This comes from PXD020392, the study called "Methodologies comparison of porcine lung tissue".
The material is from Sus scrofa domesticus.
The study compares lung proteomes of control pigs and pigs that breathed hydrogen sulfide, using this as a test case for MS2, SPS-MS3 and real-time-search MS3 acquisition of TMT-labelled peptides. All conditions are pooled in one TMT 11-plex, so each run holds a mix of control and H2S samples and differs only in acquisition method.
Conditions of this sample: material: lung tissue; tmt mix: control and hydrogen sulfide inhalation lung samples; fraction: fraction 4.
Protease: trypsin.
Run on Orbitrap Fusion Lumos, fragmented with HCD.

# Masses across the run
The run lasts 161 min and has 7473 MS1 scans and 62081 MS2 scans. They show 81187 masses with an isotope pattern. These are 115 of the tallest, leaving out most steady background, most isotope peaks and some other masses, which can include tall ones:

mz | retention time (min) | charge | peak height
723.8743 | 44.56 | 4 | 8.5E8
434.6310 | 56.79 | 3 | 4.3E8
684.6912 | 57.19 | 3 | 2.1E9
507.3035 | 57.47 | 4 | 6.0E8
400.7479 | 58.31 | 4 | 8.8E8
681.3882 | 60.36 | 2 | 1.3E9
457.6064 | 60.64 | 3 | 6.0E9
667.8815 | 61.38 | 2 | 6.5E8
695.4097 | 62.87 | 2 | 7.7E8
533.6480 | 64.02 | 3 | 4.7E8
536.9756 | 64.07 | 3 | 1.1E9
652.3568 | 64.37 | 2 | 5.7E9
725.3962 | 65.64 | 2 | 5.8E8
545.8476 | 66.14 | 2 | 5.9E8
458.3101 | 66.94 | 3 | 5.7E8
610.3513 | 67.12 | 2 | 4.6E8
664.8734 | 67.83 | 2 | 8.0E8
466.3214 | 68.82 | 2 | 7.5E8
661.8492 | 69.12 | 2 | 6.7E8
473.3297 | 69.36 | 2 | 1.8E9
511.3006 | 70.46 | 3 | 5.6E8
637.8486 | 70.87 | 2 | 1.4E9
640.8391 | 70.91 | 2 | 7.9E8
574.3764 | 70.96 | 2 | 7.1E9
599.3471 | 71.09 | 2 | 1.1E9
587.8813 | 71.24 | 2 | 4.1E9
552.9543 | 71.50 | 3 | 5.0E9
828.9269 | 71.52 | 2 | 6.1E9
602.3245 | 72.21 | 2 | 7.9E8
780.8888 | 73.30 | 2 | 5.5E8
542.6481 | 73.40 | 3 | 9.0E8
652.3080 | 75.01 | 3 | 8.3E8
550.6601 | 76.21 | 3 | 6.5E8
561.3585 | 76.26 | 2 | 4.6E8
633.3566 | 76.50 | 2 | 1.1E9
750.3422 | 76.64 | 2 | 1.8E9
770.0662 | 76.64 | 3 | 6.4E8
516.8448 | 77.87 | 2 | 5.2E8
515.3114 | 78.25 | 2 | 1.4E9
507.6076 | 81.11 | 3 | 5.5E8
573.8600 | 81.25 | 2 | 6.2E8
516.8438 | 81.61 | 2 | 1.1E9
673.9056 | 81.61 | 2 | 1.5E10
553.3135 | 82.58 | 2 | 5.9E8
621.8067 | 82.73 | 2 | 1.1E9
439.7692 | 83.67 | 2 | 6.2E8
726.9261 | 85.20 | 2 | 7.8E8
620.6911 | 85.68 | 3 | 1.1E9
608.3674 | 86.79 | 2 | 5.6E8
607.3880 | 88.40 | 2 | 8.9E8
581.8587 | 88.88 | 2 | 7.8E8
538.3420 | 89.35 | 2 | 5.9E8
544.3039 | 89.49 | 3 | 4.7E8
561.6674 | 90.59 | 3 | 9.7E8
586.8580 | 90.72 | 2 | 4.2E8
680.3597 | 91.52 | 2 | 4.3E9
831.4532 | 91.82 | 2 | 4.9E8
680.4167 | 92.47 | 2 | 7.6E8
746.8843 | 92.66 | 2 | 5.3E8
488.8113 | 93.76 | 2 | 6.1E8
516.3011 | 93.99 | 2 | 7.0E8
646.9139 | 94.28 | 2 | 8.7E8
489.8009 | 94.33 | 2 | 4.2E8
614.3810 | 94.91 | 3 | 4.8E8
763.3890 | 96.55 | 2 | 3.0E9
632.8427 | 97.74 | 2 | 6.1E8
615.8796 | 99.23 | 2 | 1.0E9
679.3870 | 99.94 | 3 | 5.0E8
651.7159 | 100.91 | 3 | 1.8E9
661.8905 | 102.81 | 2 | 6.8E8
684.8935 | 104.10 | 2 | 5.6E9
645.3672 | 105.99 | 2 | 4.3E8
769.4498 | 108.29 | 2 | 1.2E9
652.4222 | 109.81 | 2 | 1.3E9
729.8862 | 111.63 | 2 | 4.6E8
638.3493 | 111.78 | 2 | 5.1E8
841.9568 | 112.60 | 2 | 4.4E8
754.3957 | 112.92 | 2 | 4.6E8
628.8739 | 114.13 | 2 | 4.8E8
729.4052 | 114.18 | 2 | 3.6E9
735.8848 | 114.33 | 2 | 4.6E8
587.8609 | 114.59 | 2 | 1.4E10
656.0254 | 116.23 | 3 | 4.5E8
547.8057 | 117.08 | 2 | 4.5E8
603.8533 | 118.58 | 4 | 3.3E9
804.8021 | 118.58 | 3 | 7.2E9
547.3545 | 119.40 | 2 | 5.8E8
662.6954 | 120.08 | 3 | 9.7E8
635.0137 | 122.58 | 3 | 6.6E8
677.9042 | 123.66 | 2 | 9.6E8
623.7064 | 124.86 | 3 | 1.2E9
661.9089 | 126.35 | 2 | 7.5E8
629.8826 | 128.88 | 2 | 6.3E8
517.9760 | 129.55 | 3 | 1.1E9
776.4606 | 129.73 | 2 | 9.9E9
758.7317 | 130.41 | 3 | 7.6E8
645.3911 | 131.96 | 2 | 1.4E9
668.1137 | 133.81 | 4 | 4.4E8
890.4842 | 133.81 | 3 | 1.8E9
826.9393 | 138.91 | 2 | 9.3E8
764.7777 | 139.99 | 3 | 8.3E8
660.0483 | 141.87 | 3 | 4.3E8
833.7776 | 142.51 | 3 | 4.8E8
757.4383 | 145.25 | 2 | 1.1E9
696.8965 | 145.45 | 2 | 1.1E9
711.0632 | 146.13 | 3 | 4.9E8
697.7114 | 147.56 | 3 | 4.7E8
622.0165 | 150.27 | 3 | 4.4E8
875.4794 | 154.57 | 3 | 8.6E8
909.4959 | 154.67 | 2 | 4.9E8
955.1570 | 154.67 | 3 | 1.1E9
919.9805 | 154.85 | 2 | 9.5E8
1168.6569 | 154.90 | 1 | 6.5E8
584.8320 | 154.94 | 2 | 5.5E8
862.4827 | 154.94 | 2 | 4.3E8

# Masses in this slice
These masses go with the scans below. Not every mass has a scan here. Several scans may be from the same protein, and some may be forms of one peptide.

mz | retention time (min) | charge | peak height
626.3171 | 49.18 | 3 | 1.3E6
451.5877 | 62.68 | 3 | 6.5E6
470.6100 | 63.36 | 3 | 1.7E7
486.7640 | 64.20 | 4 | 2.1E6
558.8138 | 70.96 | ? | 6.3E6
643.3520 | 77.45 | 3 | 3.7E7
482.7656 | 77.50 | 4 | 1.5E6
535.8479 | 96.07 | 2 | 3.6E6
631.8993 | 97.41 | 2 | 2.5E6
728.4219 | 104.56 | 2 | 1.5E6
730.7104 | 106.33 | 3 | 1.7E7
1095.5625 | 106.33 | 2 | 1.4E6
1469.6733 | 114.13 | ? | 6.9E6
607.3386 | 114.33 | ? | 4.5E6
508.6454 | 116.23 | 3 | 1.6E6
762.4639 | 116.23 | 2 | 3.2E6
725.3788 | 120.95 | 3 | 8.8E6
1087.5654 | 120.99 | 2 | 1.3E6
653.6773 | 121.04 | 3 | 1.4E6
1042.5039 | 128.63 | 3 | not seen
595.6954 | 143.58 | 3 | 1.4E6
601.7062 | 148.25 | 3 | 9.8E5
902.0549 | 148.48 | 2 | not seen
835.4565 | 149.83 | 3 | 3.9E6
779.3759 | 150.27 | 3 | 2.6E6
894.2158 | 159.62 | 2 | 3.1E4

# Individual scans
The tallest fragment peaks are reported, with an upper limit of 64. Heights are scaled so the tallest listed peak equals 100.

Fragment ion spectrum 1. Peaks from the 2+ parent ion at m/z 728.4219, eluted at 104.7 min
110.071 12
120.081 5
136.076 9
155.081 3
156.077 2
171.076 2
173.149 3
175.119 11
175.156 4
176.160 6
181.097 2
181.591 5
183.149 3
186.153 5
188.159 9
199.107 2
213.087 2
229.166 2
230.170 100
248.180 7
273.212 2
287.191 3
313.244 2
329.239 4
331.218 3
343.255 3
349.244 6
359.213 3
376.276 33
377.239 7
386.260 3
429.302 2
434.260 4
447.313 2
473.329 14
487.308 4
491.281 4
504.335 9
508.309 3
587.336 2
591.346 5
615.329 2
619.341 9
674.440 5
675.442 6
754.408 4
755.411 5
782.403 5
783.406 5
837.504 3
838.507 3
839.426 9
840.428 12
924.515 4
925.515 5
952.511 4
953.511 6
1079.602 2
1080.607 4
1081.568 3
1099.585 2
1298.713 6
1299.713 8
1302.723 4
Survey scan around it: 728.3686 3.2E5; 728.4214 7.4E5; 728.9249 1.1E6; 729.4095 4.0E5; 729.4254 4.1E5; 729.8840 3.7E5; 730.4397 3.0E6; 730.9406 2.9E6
Matched peaks: 376.276 y1 +K(tmt); 504.335 y2 +Q; 674.440 y4 +GI; 837.504 y5 +Y; 1079.602 y8 +GGQ; 377.239 b1 +(tmt)-F; 434.260 b2 +G; 491.281 b3 +G; 619.341 b4 +Q; 782.403 b5 +Y; 839.426 b6 +G; 952.511 b7 +I; 487.308 y2-NH3; 349.244 a1; 591.346 a4; 754.408 a5; 924.515 a7; 120.081 immonium F; 136.076 immonium Y; 230.170 intact tag; 838.507 y5 13C
Peptide: (tmt)-FGGQYGIQK(tmt)
Reliability: firm, 99%

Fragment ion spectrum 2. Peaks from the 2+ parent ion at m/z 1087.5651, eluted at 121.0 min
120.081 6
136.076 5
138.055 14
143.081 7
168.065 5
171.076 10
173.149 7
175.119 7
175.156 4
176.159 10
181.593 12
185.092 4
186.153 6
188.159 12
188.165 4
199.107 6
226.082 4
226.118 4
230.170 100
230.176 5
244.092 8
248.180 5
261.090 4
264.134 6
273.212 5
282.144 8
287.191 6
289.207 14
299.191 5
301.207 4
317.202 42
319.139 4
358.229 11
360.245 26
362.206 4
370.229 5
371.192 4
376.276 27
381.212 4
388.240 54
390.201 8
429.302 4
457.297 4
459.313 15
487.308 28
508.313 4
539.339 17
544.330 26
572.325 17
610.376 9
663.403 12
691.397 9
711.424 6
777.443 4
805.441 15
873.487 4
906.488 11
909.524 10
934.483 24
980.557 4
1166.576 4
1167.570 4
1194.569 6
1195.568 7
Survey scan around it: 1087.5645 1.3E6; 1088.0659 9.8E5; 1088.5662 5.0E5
Matched peaks: 376.276 y1 +K(tmt); 539.339 y2 +Y; 610.376 y3 +A; 711.424 y4 +T; 909.524 y6 +PT; 980.557 y7 +A; 317.202 b1 +(tmt)-S; 388.240 b2 +A; 487.308 b3 +V; 544.330 b4 +G; 691.397 b5 +F; 805.441 b6 +N; 934.483 b7 +E; 1194.569 b9 +ME; 370.229 b2-H2O; 289.207 a1; 360.245 a2; 459.313 a3; 663.403 a5; 777.443 a6; 906.488 a7; 1166.576 a9; 199.107 int PT; 226.082 int NE-H2O; 244.092 int NE; 261.090 int EM; 319.139 int GFN; 371.192 int APTT; 120.081 immonium F; 136.076 immonium Y; 230.170 intact tag; 1167.570 a9 13C; 1195.568 b9 13C
Peptide: (tmt)-SAVGFNEMEAPTTAYK(tmt)
Reliability: firm, 99%

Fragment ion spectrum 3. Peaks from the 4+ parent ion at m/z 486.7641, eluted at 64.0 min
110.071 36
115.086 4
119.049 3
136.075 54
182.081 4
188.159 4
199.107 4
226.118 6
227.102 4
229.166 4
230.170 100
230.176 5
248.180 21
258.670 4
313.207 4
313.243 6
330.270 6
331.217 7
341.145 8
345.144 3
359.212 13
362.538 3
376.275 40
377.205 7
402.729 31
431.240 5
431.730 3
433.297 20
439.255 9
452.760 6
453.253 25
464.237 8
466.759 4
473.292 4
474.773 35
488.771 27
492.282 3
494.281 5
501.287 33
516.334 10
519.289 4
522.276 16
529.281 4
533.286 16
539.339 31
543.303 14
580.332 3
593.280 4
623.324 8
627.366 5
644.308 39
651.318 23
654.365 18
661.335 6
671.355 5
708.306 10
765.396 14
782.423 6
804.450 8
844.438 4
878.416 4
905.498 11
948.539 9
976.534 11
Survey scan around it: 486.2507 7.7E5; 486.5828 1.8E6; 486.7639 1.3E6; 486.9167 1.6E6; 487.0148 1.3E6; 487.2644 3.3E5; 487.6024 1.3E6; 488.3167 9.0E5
Matched peaks: 376.275 y1 +K(tmt); 539.339 y2 +Y; 654.365 y3 +D; 782.423 y4 +Q; 377.205 b1 +(tmt)-M(ox); 464.237 b2 +S; 593.280 b3 +E; 708.306 b4 +D; 533.286 b5++ +K(tmt); 765.396 y4-NH3; 431.240 y5-H2O++; 431.730 y5-NH3++; 529.281 b3-CH4SO; 644.308 b4-CH4SO; 341.145 int PQD; 136.075 immonium Y; 230.170 intact tag
Peptide: (tmt)-M(ox)SEDK(tmt)PQDYK(tmt)
Reliability: firm, 99%

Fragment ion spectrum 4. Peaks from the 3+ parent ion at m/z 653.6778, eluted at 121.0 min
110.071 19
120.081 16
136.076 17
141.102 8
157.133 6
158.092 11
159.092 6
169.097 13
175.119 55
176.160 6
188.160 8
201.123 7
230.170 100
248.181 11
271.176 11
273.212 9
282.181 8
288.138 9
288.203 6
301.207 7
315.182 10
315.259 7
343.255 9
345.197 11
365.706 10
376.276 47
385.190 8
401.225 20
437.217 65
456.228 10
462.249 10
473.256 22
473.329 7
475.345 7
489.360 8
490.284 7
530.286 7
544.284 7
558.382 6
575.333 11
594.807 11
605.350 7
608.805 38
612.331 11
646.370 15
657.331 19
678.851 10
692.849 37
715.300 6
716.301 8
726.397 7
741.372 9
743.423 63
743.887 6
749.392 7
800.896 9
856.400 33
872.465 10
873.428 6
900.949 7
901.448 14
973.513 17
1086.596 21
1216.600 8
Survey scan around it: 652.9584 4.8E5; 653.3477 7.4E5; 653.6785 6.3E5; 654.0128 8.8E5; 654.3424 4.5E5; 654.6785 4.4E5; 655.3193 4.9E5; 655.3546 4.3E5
Matched peaks: 175.119 y1 +R; 288.203 y2 +L; 462.249 y4 +CA; 575.333 y5 +I; 646.370 y6 +A; 743.423 y7 +P; 872.465 y8 +E; 973.513 y9 +T; 1086.596 y10 +I; 743.887 y13++ +RED; 301.207 b1 +(tmt)-A; 473.256 b3 +GD; 315.182 b4++ +R; 873.428 b6 +ED; 437.217 b6++; 544.284 b8++ +IT; 1216.600 b9 +E; 608.805 b9++; 657.331 b10++ +P; 692.849 b11++ +A; 749.392 b12++ +I; 800.896 b13++ +C; 158.092 y1-NH3; 271.176 y2-NH3; 726.397 y7-NH3; 612.331 b4-NH3; 741.372 b5-NH3; 856.400 b6-NH3; 273.212 a1; 141.102 int PA-CO; 169.097 int PA; 282.181 int PAI; 288.138 int AIC; 385.190 int PAIC; 401.225 int ICAL; 456.228 int PAICA; 230.170 intact tag
Peptide: (tmt)-AGDREDITEPAICALR
Reliability: firm, 99%

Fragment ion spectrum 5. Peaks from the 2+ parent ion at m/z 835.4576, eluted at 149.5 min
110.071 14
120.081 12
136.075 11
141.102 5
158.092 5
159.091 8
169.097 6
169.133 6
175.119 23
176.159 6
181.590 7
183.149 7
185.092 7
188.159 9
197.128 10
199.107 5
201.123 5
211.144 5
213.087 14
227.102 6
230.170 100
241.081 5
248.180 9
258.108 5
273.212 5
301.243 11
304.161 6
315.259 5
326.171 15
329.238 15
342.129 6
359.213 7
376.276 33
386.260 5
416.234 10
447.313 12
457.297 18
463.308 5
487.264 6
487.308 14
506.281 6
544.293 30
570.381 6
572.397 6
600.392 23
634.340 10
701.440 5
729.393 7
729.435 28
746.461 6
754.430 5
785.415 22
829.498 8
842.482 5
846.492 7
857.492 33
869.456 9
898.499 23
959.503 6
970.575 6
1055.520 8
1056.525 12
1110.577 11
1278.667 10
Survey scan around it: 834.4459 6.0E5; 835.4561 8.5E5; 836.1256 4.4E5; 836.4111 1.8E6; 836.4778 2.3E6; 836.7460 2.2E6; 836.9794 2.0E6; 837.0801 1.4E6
Matched peaks: 376.276 y1 +K(tmt); 447.313 y2 +A; 329.238 b1 +(tmt)-V; 457.297 b2 +Q; 570.381 b3 +I; 846.492 b5 +FE; 301.243 a1; 120.081 immonium F; 230.170 intact tag
Peptide: (tmt)-VQIFEMMDAK(tmt)
Reliability: fair, 80%
Probably co-isolated: (tmt)-EFQPLDVMEPEDDLEPSAGR [z=3] - 175.119 y1; 487.264 y5; 506.281 b2; 634.340 b3; 729.393 y7; 959.503 b6

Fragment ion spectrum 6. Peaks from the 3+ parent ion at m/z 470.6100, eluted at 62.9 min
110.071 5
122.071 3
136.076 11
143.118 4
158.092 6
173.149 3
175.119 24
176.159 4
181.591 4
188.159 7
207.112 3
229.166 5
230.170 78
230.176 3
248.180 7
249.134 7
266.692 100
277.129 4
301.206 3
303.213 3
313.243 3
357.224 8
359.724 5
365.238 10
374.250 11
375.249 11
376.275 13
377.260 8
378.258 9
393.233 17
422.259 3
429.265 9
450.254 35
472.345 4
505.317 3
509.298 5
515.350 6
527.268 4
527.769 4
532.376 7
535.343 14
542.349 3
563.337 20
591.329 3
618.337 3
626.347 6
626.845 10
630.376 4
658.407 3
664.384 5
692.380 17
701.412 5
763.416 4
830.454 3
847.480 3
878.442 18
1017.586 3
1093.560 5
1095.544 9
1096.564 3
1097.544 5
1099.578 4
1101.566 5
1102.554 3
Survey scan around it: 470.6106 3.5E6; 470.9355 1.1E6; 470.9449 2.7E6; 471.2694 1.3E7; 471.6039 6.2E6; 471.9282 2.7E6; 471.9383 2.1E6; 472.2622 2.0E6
Matched peaks: 175.119 y1 +R; 532.376 y2 +K(tmt); 266.692 y2++; 359.724 y4++ +AD; 847.480 y5 +E; 1017.586 y7 +GI; 509.298 y7++; 393.233 b1 +(tmt)-Y; 450.254 b2 +G; 563.337 b3 +I; 692.380 b4 +E; 763.416 b5 +A; 878.442 b6 +D; 158.092 y1-NH3; 515.350 y2-NH3; 630.376 y3-NH3; 701.412 y4-NH3; 830.454 y5-NH3; 365.238 a1; 422.259 a2; 535.343 a3; 664.384 a4; 136.076 immonium Y; 230.170 intact tag
Peptide: (tmt)-YGIEADK(tmt)R
Reliability: firm, 99%

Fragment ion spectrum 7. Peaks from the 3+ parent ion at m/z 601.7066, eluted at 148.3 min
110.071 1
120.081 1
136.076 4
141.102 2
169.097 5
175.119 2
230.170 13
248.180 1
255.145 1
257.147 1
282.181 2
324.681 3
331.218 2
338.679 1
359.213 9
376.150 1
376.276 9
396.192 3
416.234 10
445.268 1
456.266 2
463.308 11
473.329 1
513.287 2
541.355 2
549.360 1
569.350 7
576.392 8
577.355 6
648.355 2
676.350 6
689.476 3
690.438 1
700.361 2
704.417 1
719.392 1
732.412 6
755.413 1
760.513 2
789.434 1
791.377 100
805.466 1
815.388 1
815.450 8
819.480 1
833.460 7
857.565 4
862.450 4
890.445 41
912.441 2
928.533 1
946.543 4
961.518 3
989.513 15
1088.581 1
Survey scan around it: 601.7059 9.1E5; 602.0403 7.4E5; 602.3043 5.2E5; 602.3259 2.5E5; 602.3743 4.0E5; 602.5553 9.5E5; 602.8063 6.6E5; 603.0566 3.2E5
Matched peaks: 376.276 y1 +K(tmt); 463.308 y2 +S; 576.392 y3 +I; 689.476 y4 +I; 760.513 y5 +A; 857.565 y6 +P; 359.213 b1 +(tmt)-E; 456.266 b2 +P; 569.350 b3 +I; 732.412 b4 +Y; 833.460 b5 +T; 946.543 b6 +L; 815.450 b5-H2O; 928.533 b6-H2O; 331.218 a1; 541.355 a3; 704.417 a4; 805.466 a5; 282.181 int LPA; 136.076 immonium Y; 230.170 intact tag
Peptide: (tmt)-EPIYTLPAIISK(tmt)
Reliability: firm, 99%

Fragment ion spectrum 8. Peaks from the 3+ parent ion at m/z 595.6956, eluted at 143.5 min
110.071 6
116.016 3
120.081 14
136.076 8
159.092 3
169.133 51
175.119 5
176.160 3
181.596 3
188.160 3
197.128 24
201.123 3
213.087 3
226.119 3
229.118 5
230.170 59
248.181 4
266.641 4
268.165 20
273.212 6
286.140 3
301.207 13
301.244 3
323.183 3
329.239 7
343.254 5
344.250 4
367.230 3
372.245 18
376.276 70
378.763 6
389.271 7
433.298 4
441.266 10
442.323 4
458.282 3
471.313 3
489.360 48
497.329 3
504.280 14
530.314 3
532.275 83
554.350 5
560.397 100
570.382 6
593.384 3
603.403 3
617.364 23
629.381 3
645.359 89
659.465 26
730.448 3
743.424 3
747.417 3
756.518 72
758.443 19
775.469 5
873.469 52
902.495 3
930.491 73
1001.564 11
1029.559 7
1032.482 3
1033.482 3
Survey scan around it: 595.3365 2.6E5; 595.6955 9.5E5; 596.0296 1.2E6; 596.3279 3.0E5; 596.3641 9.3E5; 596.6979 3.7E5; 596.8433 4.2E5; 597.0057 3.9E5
Matched peaks: 376.276 y1 +K(tmt); 489.360 y2 +L; 560.397 y3 +A; 659.465 y4 +V; 756.518 y5 +P; 378.763 y5++; 301.207 b1 +(tmt)-A; 372.245 b2 +A; 532.275 b3 +C(cam); 645.359 b4 +L; 758.443 b5 +L; 873.469 b6 +D; 930.491 b7 +G; 1029.559 b8 +V; 273.212 a1; 344.250 a2; 504.280 a3; 617.364 a4; 730.448 a5; 902.495 a7; 1001.564 a8; 169.133 int VP-CO; 197.128 int VP; 201.123 int LD-CO; 229.118 int LD; 268.165 int PVA; 286.140 int LDG; 230.170 intact tag
Peptide: (tmt)-AAC(cam)LLDGVPVALK(tmt)
Reliability: firm, 99%

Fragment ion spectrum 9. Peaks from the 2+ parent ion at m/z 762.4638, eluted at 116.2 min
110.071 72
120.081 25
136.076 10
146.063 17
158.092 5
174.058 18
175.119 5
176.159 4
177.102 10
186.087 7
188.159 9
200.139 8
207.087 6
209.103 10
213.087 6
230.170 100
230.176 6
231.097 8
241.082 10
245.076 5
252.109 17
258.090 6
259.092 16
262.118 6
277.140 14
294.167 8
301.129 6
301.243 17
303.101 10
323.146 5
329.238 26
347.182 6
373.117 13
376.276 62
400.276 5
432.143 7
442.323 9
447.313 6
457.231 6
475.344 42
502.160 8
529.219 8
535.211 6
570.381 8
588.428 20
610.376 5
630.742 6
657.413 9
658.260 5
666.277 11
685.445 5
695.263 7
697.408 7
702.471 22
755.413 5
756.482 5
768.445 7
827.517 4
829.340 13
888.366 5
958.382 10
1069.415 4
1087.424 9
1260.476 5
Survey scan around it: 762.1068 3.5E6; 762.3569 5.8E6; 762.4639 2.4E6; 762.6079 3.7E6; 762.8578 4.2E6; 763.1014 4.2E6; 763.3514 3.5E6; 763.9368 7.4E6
Matched peaks: 376.276 y1 +K(tmt); 447.313 y2 +A; 610.376 y3 +Y; 697.408 y4 +S; 768.445 y5 +A; 329.238 b1 +(tmt)-V; 442.323 b2 +I; 570.381 b3 +Q; 657.413 b4 +S; 756.482 b5 +V; 827.517 b6 +A; 301.243 a1; 136.076 immonium Y; 230.170 intact tag
Peptide: (tmt)-VIQSVASYAK(tmt)
Reliability: firm, 99%

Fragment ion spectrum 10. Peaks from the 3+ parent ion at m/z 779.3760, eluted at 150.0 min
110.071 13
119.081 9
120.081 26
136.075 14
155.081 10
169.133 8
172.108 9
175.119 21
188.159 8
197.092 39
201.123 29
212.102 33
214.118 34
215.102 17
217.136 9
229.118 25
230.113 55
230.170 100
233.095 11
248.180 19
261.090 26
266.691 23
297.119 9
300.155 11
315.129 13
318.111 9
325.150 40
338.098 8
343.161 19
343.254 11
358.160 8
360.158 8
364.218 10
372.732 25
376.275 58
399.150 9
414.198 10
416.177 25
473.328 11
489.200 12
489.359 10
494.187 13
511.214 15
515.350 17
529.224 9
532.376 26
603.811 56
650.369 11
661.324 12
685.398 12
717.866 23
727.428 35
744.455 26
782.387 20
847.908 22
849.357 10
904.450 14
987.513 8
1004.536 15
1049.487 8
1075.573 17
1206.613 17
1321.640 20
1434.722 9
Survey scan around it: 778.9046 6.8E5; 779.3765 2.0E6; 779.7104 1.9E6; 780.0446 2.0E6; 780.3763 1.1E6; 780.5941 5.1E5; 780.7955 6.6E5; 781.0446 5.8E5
Matched peaks: 376.275 y1 +K(tmt); 532.376 y2 +R; 266.691 y2++; 744.455 y4 +PD; 372.732 y4++; 1004.536 y6 +ME; 1075.573 y7 +A; 1206.613 y8 +M; 603.811 y8++; 1321.640 y9 +D; 661.324 y9++; 1434.722 y10 +L; 717.866 y10++; 782.387 y11++ +E; 847.908 y12++ +M; 904.450 y13++ +L; 215.102 b2 +(ac)-AT; 343.161 b3 +Q; 414.198 b4 +A; 529.224 b5 +D; 515.350 y2-NH3; 727.428 y4-NH3; 364.218 y4-NH3++; 987.513 y6-NH3; 197.092 b2-H2O; 325.150 b3-H2O; 511.214 b5-H2O; 201.123 int DL-CO; 212.102 int TQ-H2O; 229.118 int DL; 230.113 int TQ; 233.095 int ME-CO; 261.090 int ME; 300.155 int ADL; 315.129 int QAD; 318.111 int DMA; 358.160 int ELD; 360.158 int DLM; 416.177 int TQAD; 489.200 int DLME; 230.170 intact tag
Peptide: (ac)-ATQADLMELDMAMEPDRK(tmt)
Reliability: firm, 99%

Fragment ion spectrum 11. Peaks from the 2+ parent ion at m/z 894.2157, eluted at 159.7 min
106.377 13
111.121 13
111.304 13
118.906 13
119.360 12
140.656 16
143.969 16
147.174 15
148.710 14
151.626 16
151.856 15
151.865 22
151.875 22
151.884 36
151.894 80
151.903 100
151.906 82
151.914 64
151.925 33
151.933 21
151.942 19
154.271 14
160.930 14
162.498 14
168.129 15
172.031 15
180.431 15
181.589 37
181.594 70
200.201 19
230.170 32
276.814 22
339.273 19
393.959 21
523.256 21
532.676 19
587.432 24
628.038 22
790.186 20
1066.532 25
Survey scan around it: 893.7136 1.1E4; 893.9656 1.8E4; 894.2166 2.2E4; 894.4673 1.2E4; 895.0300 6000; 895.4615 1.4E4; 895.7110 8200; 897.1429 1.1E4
Matched peaks: nothing assigned
Peptide: no reliable match

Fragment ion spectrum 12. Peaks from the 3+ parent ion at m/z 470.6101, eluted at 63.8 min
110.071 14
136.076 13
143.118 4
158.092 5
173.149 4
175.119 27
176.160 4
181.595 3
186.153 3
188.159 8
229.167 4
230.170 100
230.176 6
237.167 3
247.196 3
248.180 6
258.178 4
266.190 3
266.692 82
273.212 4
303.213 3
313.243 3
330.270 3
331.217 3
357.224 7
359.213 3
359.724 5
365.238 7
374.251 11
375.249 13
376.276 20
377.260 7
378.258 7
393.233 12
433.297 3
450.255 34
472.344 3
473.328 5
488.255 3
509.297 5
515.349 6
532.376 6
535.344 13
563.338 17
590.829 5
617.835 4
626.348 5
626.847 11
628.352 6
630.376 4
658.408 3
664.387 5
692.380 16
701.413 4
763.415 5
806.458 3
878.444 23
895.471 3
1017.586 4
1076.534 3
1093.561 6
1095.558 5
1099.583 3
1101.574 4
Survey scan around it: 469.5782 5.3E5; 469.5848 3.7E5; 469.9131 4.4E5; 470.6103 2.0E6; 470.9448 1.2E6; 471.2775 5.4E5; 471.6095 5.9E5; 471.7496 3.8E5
Same precursor as scan 6. Shared peaks include scan 6's b5, b6, y1, y2, y2++, y4++, y7 and y7++.
Matched peaks: 175.119 y1 +R; 532.376 y2 +K(tmt); 266.692 y2++; 359.724 y4++ +AD; 1017.586 y7 +GIE; 509.297 y7++; 393.233 b1 +(tmt)-Y; 450.255 b2 +G; 563.338 b3 +I; 692.380 b4 +E; 763.415 b5 +A; 878.444 b6 +D; 158.092 y1-NH3; 515.349 y2-NH3; 258.178 y2-NH3++; 630.376 y3-NH3; 701.413 y4-NH3; 365.238 a1; 535.344 a3; 664.387 a4; 136.076 immonium Y; 230.170 intact tag
Peptide: (tmt)-YGIEADK(tmt)R
Reliability: firm, 99%

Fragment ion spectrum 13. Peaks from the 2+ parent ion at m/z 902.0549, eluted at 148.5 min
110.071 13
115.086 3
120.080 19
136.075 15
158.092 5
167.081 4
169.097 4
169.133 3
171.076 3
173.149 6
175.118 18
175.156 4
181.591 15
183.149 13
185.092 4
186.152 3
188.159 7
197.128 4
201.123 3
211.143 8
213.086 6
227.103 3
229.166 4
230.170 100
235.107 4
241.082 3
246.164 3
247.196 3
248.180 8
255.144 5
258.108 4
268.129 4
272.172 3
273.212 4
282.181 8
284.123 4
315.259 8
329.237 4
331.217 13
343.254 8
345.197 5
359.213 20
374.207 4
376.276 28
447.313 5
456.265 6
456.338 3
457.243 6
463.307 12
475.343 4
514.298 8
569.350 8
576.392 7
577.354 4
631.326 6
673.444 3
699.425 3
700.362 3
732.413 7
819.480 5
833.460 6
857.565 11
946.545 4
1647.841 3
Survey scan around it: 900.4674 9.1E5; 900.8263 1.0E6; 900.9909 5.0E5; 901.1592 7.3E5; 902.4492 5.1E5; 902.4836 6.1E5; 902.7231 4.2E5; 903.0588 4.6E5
The same neutral mass as scan 7, at another charge and at about the same time. Recurring here: that scan's b3, b4, b5, b6, y1, y2, y3 and y6.
Matched peaks: 376.276 y1 +K(tmt); 463.307 y2 +S; 576.392 y3 +I; 857.565 y6 +PAI; 359.213 b1 +(tmt)-E; 456.265 b2 +P; 569.350 b3 +I; 732.413 b4 +Y; 833.460 b5 +T; 946.545 b6 +L; 331.217 a1; 282.181 int LPA; 374.207 int PIY; 136.075 immonium Y; 230.170 intact tag
Peptide: (tmt)-EPIYTLPAIISK(tmt)
Reliability: firm, 99%

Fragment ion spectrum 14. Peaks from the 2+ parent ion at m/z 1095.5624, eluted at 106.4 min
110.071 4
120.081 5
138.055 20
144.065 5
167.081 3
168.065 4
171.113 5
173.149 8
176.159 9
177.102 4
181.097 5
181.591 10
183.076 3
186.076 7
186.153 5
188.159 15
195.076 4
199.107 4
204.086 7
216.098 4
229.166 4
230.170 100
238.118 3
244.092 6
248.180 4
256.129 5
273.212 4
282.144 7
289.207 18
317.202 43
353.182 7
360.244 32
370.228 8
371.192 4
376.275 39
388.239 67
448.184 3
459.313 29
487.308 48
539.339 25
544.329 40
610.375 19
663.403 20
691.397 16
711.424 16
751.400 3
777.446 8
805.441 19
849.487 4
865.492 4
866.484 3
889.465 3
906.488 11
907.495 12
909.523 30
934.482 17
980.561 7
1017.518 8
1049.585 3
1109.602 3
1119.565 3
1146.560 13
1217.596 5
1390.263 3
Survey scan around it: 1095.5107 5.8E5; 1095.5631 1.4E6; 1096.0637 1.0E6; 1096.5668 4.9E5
Relative to scan 2, this peptide measures about 15.99 Da heavier. Shared peaks include that scan's b6, b7, y1, y2, y3, y4, y6 and y7.
Matched peaks: 376.275 y1 +K(tmt); 539.339 y2 +Y; 610.375 y3 +A; 711.424 y4 +T; 909.523 y6 +PT; 980.561 y7 +A; 1109.602 y8 +E; 317.202 b1 +(tmt)-S; 388.239 b2 +A; 487.308 b3 +V; 544.329 b4 +G; 691.397 b5 +F; 805.441 b6 +N; 934.482 b7 +E; 370.228 b2-H2O; 1017.518 b8-CH4SO; 1146.560 b9-CH4SO; 1217.596 b10-CH4SO; 289.207 a1; 360.244 a2; 459.313 a3; 663.403 a5; 777.446 a6; 906.488 a7; 171.113 int AV; 181.097 int PT-H2O; 199.107 int PT; 216.098 int NE-CO; 244.092 int NE; 371.192 int APTT; 448.184 int GFNE; 120.081 immonium F; 230.170 intact tag; 907.495 a7 13C
Peptide: (tmt)-SAVGFNEM(ox)EAPTTAYK(tmt)
Reliability: firm, 99%

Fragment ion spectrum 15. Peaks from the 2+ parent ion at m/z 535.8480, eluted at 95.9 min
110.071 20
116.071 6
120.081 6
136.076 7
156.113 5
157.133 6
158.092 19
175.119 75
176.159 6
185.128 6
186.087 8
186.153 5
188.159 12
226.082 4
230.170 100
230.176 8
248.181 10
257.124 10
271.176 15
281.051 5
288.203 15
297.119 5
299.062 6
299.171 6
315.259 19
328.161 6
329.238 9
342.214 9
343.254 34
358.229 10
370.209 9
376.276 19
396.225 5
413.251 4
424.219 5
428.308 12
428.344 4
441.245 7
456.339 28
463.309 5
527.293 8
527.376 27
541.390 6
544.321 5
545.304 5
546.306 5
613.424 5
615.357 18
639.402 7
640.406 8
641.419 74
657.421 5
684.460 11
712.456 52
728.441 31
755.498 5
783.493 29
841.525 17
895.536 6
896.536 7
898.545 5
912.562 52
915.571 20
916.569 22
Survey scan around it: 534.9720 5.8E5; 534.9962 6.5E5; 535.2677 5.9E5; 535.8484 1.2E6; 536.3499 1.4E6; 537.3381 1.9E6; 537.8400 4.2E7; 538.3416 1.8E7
Matched peaks: 175.119 y1 +R; 288.203 y2 +L; 544.321 y5 +NAA; 615.357 y6 +A; 728.441 y7 +L; 343.254 b1 +(tmt)-L; 456.339 b2 +L; 527.376 b3 +A; 641.419 b4 +N; 712.456 b5 +A; 783.493 b6 +A; 158.092 y1-NH3; 271.176 y2-NH3; 342.214 y3-NH3; 413.251 y4-NH3; 527.293 y5-NH3; 315.259 a1; 428.344 a2; 613.424 a4; 684.460 a5; 755.498 a6; 157.133 int LA-CO; 185.128 int LA; 186.087 int AN; 257.124 int ANA; 299.171 int LAN; 328.161 int ANAA; 370.209 int LANA; 230.170 intact tag
Peptide: (tmt)-LLANAALR
Reliability: good, 95%

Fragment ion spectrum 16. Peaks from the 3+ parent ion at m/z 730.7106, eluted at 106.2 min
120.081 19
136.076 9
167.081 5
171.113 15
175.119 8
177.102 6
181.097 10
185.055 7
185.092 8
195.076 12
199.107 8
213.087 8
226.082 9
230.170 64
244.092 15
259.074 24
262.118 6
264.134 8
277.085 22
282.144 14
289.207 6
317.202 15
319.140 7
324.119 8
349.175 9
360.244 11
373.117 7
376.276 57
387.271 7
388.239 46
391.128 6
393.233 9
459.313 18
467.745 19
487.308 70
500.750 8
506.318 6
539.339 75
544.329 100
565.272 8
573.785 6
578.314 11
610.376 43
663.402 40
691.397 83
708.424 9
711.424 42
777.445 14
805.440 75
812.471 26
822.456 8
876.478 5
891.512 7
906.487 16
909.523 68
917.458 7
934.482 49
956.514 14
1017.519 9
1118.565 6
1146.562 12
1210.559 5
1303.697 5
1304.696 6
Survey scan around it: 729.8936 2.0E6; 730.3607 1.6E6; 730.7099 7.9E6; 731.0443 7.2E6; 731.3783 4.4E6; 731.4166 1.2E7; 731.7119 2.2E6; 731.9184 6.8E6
The same neutral mass as scan 14, at another charge and at about the same time. Shared peaks include that scan's b5, b6, b7, y1, y2, y3, y4 and y6.
Matched peaks: 376.276 y1 +K(tmt); 539.339 y2 +Y; 610.376 y3 +A; 711.424 y4 +T; 812.471 y5 +T; 909.523 y6 +P; 317.202 b1 +(tmt)-S; 388.239 b2 +A; 487.308 b3 +V; 544.329 b4 +G; 691.397 b5 +F; 805.440 b6 +N; 934.482 b7 +E; 1210.559 b9 +M(ox)E; 891.512 y6-H2O; 917.458 b7-NH3; 1017.519 b8-CH4SO; 1146.562 b9-CH4SO; 289.207 a1; 360.244 a2; 459.313 a3; 663.402 a5; 777.445 a6; 906.487 a7; 171.113 int AV; 181.097 int PT-H2O; 199.107 int PT; 226.082 int NE-H2O; 244.092 int NE; 259.074 int EM(ox)-H2O; 262.118 int FN; 277.085 int EM(ox); 319.140 int GFN; 373.117 int NEM(ox)-H2O; 391.128 int NEM(ox); 120.081 immonium F; 136.076 immonium Y; 230.170 intact tag
Peptide: (tmt)-SAVGFNEM(ox)EAPTTAYK(tmt)
Reliability: firm, 99%

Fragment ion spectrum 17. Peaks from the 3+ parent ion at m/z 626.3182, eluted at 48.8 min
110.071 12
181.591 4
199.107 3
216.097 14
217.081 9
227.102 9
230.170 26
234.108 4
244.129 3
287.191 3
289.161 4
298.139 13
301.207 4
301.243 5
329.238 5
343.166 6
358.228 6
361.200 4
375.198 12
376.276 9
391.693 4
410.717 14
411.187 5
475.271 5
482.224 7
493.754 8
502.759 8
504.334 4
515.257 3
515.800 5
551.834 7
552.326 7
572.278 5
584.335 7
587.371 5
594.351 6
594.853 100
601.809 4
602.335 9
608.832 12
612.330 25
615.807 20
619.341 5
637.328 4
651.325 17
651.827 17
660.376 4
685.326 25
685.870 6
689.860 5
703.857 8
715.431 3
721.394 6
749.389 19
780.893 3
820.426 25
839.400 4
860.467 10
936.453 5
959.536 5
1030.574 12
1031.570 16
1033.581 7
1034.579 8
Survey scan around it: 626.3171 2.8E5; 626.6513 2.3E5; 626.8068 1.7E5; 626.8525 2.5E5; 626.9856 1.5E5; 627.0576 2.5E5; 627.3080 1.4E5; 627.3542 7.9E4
Matched peaks: 234.108 y2 +QS; 301.207 b1 +(tmt)-A; 475.271 b3 +SS; 612.330 b4 +H; 749.389 b5 +H; 375.198 b5++; 820.426 b6 +A; 410.717 b6++; 502.759 b8++ +PS; 615.807 b10++ +PE; 651.325 b11++ +A; 216.097 y2-H2O; 217.081 y2-NH3; 493.754 b8-H2O++; 584.335 a4; 721.394 a5; 244.129 int VSG; 298.139 int PEA; 411.187 int PSPE; 482.224 int PSPEA; 110.071 immonium H; 230.170 intact tag; 651.827 b11++ 13C
Peptide: (tmt)-ASSHHAPSPEAVSGVQS
Reliability: firm, 99%

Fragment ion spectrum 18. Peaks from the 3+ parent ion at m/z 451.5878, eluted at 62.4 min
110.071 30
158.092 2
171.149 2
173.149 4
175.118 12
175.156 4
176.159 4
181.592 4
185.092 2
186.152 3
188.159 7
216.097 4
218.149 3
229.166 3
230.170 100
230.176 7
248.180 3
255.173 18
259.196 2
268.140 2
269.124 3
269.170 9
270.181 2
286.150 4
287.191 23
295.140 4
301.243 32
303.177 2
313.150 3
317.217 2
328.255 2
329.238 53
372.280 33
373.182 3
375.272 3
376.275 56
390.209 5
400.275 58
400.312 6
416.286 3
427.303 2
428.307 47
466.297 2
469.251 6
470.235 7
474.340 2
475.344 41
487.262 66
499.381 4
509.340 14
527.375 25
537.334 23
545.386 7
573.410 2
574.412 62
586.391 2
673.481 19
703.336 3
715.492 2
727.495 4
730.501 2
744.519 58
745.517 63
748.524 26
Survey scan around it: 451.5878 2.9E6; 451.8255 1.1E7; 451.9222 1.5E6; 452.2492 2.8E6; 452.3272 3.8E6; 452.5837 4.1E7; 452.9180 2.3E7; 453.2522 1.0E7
Matched peaks: 175.118 y1 +R; 303.177 y2 +Q; 390.209 y3 +S; 487.262 y4 +P; 703.336 y6 +TD; 287.191 b1 +(tmt)-G; 400.275 b2 +L; 537.334 b3 +H; 269.170 b3++; 158.092 y1-NH3; 286.150 y2-NH3; 373.182 y3-NH3; 469.251 y4-H2O; 470.235 y4-NH3; 259.196 a1; 372.280 a2; 509.340 a3; 295.140 int PSQ-H2O; 313.150 int PSQ; 110.071 immonium H; 230.170 intact tag
Peptide: (tmt)-GLHLTDPSQR
Reliability: firm, 99%

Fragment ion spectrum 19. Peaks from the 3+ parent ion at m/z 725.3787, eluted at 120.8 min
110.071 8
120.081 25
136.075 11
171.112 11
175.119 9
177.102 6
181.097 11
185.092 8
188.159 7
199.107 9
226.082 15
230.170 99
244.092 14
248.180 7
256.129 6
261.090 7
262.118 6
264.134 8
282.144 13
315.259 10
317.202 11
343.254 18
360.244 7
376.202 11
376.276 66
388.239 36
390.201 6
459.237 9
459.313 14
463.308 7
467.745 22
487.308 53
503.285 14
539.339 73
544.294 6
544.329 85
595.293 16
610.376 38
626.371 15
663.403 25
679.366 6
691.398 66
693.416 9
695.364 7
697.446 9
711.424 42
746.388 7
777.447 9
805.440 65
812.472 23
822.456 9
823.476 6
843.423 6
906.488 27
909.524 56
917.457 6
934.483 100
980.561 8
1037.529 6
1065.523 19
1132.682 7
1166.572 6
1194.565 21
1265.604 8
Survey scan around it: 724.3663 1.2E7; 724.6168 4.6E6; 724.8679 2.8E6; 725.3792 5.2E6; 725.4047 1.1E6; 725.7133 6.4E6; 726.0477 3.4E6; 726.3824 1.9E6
The same neutral mass as scan 2, in a different charge state and at about the same time. Shared peaks include that scan's b7, b9, y1, y2, y3, y4, y6 and y7.
Matched peaks: 376.276 y1 +K(tmt); 539.339 y2 +Y; 610.376 y3 +A; 711.424 y4 +T; 812.472 y5 +T; 909.524 y6 +P; 980.561 y7 +A; 317.202 b1 +(tmt)-S; 388.239 b2 +A; 487.308 b3 +V; 544.329 b4 +G; 691.398 b5 +F; 805.440 b6 +N; 934.483 b7 +E; 1065.523 b8 +M; 1194.565 b9 +E; 1265.604 b10 +A; 693.416 y4-H2O; 917.457 b7-NH3; 360.244 a2; 459.313 a3; 663.403 a5; 777.447 a6; 906.488 a7; 1037.529 a8; 1166.572 a9; 171.112 int AV; 181.097 int PT-H2O; 199.107 int PT; 226.082 int NE-H2O; 244.092 int NE; 261.090 int EM; 262.118 int FN; 120.081 immonium F; 136.075 immonium Y; 230.170 intact tag
Peptide: (tmt)-SAVGFNEMEAPTTAYK(tmt)
Reliability: firm, 99%

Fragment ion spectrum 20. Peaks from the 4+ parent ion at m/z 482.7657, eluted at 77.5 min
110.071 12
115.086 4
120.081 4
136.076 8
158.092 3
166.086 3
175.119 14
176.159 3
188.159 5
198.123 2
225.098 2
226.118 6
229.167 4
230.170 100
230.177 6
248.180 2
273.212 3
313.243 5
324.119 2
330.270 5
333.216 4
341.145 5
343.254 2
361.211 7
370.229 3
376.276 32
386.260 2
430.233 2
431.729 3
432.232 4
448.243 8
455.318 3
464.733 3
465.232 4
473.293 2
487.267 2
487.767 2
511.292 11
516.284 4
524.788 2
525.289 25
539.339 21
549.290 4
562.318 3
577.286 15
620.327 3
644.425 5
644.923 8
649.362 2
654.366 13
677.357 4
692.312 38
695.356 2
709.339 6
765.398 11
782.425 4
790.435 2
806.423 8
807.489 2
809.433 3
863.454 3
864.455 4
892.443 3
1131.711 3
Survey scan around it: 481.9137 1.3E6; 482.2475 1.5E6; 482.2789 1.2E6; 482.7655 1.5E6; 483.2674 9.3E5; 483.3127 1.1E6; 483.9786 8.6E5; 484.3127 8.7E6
Relative to scan 3, this peptide measures about 15.99 Da lighter. The peaks in common include that scan's y1, y2, y3 and y4. Moved by the same mass, divided by the ion's charge: scan 3's b1 to 361.211, b2 to 448.243, b3 to 577.286, b4 to 692.312, b5++ to 525.289.
Matched peaks: 376.276 y1 +K(tmt); 539.339 y2 +Y; 654.366 y3 +D; 782.425 y4 +Q; 361.211 b1 +(tmt)-M; 448.243 b2 +S; 577.286 b3 +E; 692.312 b4 +D; 525.289 b5++ +K(tmt); 695.356 b8++ +PQD; 765.398 y4-NH3; 431.729 y5-NH3++; 430.233 b2-H2O; 516.284 b5-H2O++; 333.216 a1; 549.290 a3; 198.123 int PQ-CO; 226.118 int PQ; 341.145 int PQD; 455.318 int K(tmt)P; 473.293 int DK(tmt); 136.076 immonium Y; 230.170 intact tag; 432.232 y5-NH3++ 13C
Peptide: (tmt)-MSEDK(tmt)PQDYK(tmt)
Reliability: firm, 99%

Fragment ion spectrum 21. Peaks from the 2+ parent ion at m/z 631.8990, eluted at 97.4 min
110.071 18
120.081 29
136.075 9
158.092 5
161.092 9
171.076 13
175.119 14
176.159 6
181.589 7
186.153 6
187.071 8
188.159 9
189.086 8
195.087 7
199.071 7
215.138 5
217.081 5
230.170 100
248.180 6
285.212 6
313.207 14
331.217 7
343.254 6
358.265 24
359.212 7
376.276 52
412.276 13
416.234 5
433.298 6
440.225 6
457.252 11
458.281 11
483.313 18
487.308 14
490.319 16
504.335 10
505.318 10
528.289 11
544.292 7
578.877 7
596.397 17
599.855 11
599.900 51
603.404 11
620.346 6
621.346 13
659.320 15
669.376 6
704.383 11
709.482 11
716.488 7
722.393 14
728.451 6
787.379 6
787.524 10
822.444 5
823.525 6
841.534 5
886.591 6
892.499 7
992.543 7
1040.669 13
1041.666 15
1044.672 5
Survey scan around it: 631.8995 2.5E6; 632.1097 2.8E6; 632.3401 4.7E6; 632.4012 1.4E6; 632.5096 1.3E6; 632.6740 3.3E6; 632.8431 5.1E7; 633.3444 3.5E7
Matched peaks: 376.276 y1 +K(tmt); 490.319 y2 +N; 603.404 y3 +L; 716.488 y4 +L; 787.524 y5 +A; 886.591 y6 +V; 358.265 y1-H2O; 412.276 b2-CH4SO; 483.313 b3-CH4SO; 596.397 b4-CH4SO; 709.482 b5-CH4SO; 823.525 b6-CH4SO; 599.900 precursor-CH4SO++; 230.170 intact tag
Peptide: (tmt)-M(ox)VALLNK(tmt)
Reliability: good, 90%

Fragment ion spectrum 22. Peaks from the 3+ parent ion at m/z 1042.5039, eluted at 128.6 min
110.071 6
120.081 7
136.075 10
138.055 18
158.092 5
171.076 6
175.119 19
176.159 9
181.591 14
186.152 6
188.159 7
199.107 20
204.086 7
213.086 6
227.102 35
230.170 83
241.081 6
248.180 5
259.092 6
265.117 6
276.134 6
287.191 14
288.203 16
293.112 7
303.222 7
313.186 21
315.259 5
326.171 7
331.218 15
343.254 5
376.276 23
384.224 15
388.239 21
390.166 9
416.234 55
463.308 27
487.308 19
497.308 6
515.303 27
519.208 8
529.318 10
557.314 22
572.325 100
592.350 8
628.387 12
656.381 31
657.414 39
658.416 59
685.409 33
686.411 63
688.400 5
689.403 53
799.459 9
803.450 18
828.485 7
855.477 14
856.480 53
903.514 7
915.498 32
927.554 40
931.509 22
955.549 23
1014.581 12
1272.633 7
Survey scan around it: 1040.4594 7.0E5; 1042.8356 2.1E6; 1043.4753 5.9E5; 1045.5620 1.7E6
Matched peaks: 376.276 y1 +K(tmt); 463.308 y2 +S; 592.350 y3 +E; 689.403 y4 +P; 915.498 y6 +PE; 331.218 b1 +(tmt)-T; 557.314 b3 +PE; 656.381 b4 +V; 803.450 b5 +F; 931.509 b6 +Q; 1272.633 b9-CH4SO; 303.222 a1; 529.318 a3; 628.387 a4; 903.514 a6; 326.171 int PEV; 390.166 int PEY; 519.208 int PEYE; 120.081 immonium F; 136.075 immonium Y; 230.170 intact tag
Peptide: (tmt)-TPEVFQM(ox)EEQPEYEEVPEPESK(tmt)
Reliability: firm, 99%

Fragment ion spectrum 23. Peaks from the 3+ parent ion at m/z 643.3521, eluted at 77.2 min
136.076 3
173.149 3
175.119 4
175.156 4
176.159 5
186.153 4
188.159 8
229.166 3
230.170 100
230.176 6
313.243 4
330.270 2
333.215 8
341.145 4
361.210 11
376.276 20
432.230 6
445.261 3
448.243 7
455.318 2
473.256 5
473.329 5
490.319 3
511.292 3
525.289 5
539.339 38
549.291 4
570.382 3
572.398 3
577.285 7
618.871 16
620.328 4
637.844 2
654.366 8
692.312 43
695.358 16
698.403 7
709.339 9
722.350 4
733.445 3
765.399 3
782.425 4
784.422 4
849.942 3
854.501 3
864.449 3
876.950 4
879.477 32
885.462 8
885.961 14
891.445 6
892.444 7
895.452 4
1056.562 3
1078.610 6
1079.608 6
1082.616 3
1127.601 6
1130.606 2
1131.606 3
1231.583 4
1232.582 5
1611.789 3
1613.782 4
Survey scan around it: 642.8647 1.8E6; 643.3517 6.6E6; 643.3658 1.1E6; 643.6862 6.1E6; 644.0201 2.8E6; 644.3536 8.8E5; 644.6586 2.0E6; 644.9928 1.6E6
Same neutral mass as scan 20, in a different charge state and at about the same time. The peaks in common include that scan's b3, b4, b5++, b8++, y1, y2, y3 and y4.
Matched peaks: 376.276 y1 +K(tmt); 539.339 y2 +Y; 654.366 y3 +D; 782.425 y4 +Q; 879.477 y5 +P; 618.871 y6++ +K(tmt); 784.422 y9++ +SED; 361.210 b1 +(tmt)-M; 448.243 b2 +S; 577.285 b3 +E; 692.312 b4 +D; 525.289 b5++ +K(tmt); 637.844 b7++ +PQ; 695.358 b8++ +D; 765.399 y4-NH3; 333.215 a1; 549.291 a3; 341.145 int PQD; 455.318 int K(tmt)P; 698.403 int DK(tmt)PQ; 136.076 immonium Y; 230.170 intact tag
Peptide: (tmt)-MSEDK(tmt)PQDYK(tmt)
Reliability: firm, 99%

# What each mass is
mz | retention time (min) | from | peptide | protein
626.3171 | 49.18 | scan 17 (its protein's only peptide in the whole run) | (tmt)-ASSHHAPSPEAVSGVQS | PNKD (rests on one peptide)
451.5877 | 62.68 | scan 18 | (tmt)-GLHLTDPSQR | CTNNB1
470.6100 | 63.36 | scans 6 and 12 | (tmt)-YGIEADK(tmt)R | Hematopoietic lineage cell-specific protein (A0A8D1CIQ0)
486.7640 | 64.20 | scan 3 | (tmt)-M(ox)SEDK(tmt)PQDYK(tmt) | CTNNB1
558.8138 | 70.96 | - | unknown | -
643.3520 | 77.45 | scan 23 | (tmt)-MSEDK(tmt)PQDYK(tmt) | CTNNB1
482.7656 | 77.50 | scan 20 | (tmt)-MSEDK(tmt)PQDYK(tmt) | CTNNB1
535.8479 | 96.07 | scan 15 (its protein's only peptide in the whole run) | (tmt)-LLANAALR | 182 kDa tankyrase-1-binding protein (A0A480IJ56) (rests on one peptide)
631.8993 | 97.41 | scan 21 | (tmt)-M(ox)VALLNK(tmt) | CTNNB1
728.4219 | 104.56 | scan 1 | (tmt)-FGGQYGIQK(tmt) | Hematopoietic lineage cell-specific protein (A0A8D1CIQ0)
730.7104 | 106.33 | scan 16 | (tmt)-SAVGFNEM(ox)EAPTTAYK(tmt) | Hematopoietic lineage cell-specific protein (A0A8D1CIQ0)
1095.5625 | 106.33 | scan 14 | (tmt)-SAVGFNEM(ox)EAPTTAYK(tmt) | Hematopoietic lineage cell-specific protein (A0A8D1CIQ0)
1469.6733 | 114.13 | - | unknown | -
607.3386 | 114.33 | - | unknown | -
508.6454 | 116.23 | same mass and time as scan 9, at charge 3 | (tmt)-VIQSVASYAK(tmt) | GAK
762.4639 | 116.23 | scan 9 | (tmt)-VIQSVASYAK(tmt) | GAK
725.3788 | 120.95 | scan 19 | (tmt)-SAVGFNEMEAPTTAYK(tmt) | Hematopoietic lineage cell-specific protein (A0A8D1CIQ0)
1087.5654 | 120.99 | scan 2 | (tmt)-SAVGFNEMEAPTTAYK(tmt) | Hematopoietic lineage cell-specific protein (A0A8D1CIQ0)
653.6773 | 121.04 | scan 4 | (tmt)-AGDREDITEPAICALR | CTNNB1
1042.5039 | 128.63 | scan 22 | (tmt)-TPEVFQM(ox)EEQPEYEEVPEPESK(tmt) | Hematopoietic lineage cell-specific protein (A0A8D1CIQ0)
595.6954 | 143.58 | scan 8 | (tmt)-AAC(cam)LLDGVPVALK(tmt) | a variant or close relative of NEK6
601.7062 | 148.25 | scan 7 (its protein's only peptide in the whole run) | (tmt)-EPIYTLPAIISK(tmt) | ARHGAP42 (rests on one peptide)
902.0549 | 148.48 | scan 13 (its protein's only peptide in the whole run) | (tmt)-EPIYTLPAIISK(tmt) | ARHGAP42 (rests on one peptide)
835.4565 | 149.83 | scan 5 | (tmt)-VQIFEMMDAK(tmt) (uncertain) | NEK6, if the peptide is right
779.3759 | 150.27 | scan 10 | (ac)-ATQADLMELDMAMEPDRK(tmt) | CTNNB1
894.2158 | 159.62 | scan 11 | unknown | -

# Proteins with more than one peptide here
- Scans 1, 2, 6, 12, 14, 16, 19 and 22: 4 peptides of Hematopoietic lineage cell-specific protein (A0A8D1CIQ0). These scans cover residues 161-168, 194-202, 208-223 and 348-369 of its 530 residues.
- Scans 3, 4, 10, 18, 20, 21 and 23: 5 peptides of Catenin beta 1 (CTNNB1, F6QAP1). These scans cover residues 34-51, 316-322, 401-410, 488-503 and 696-705 of its 815 residues.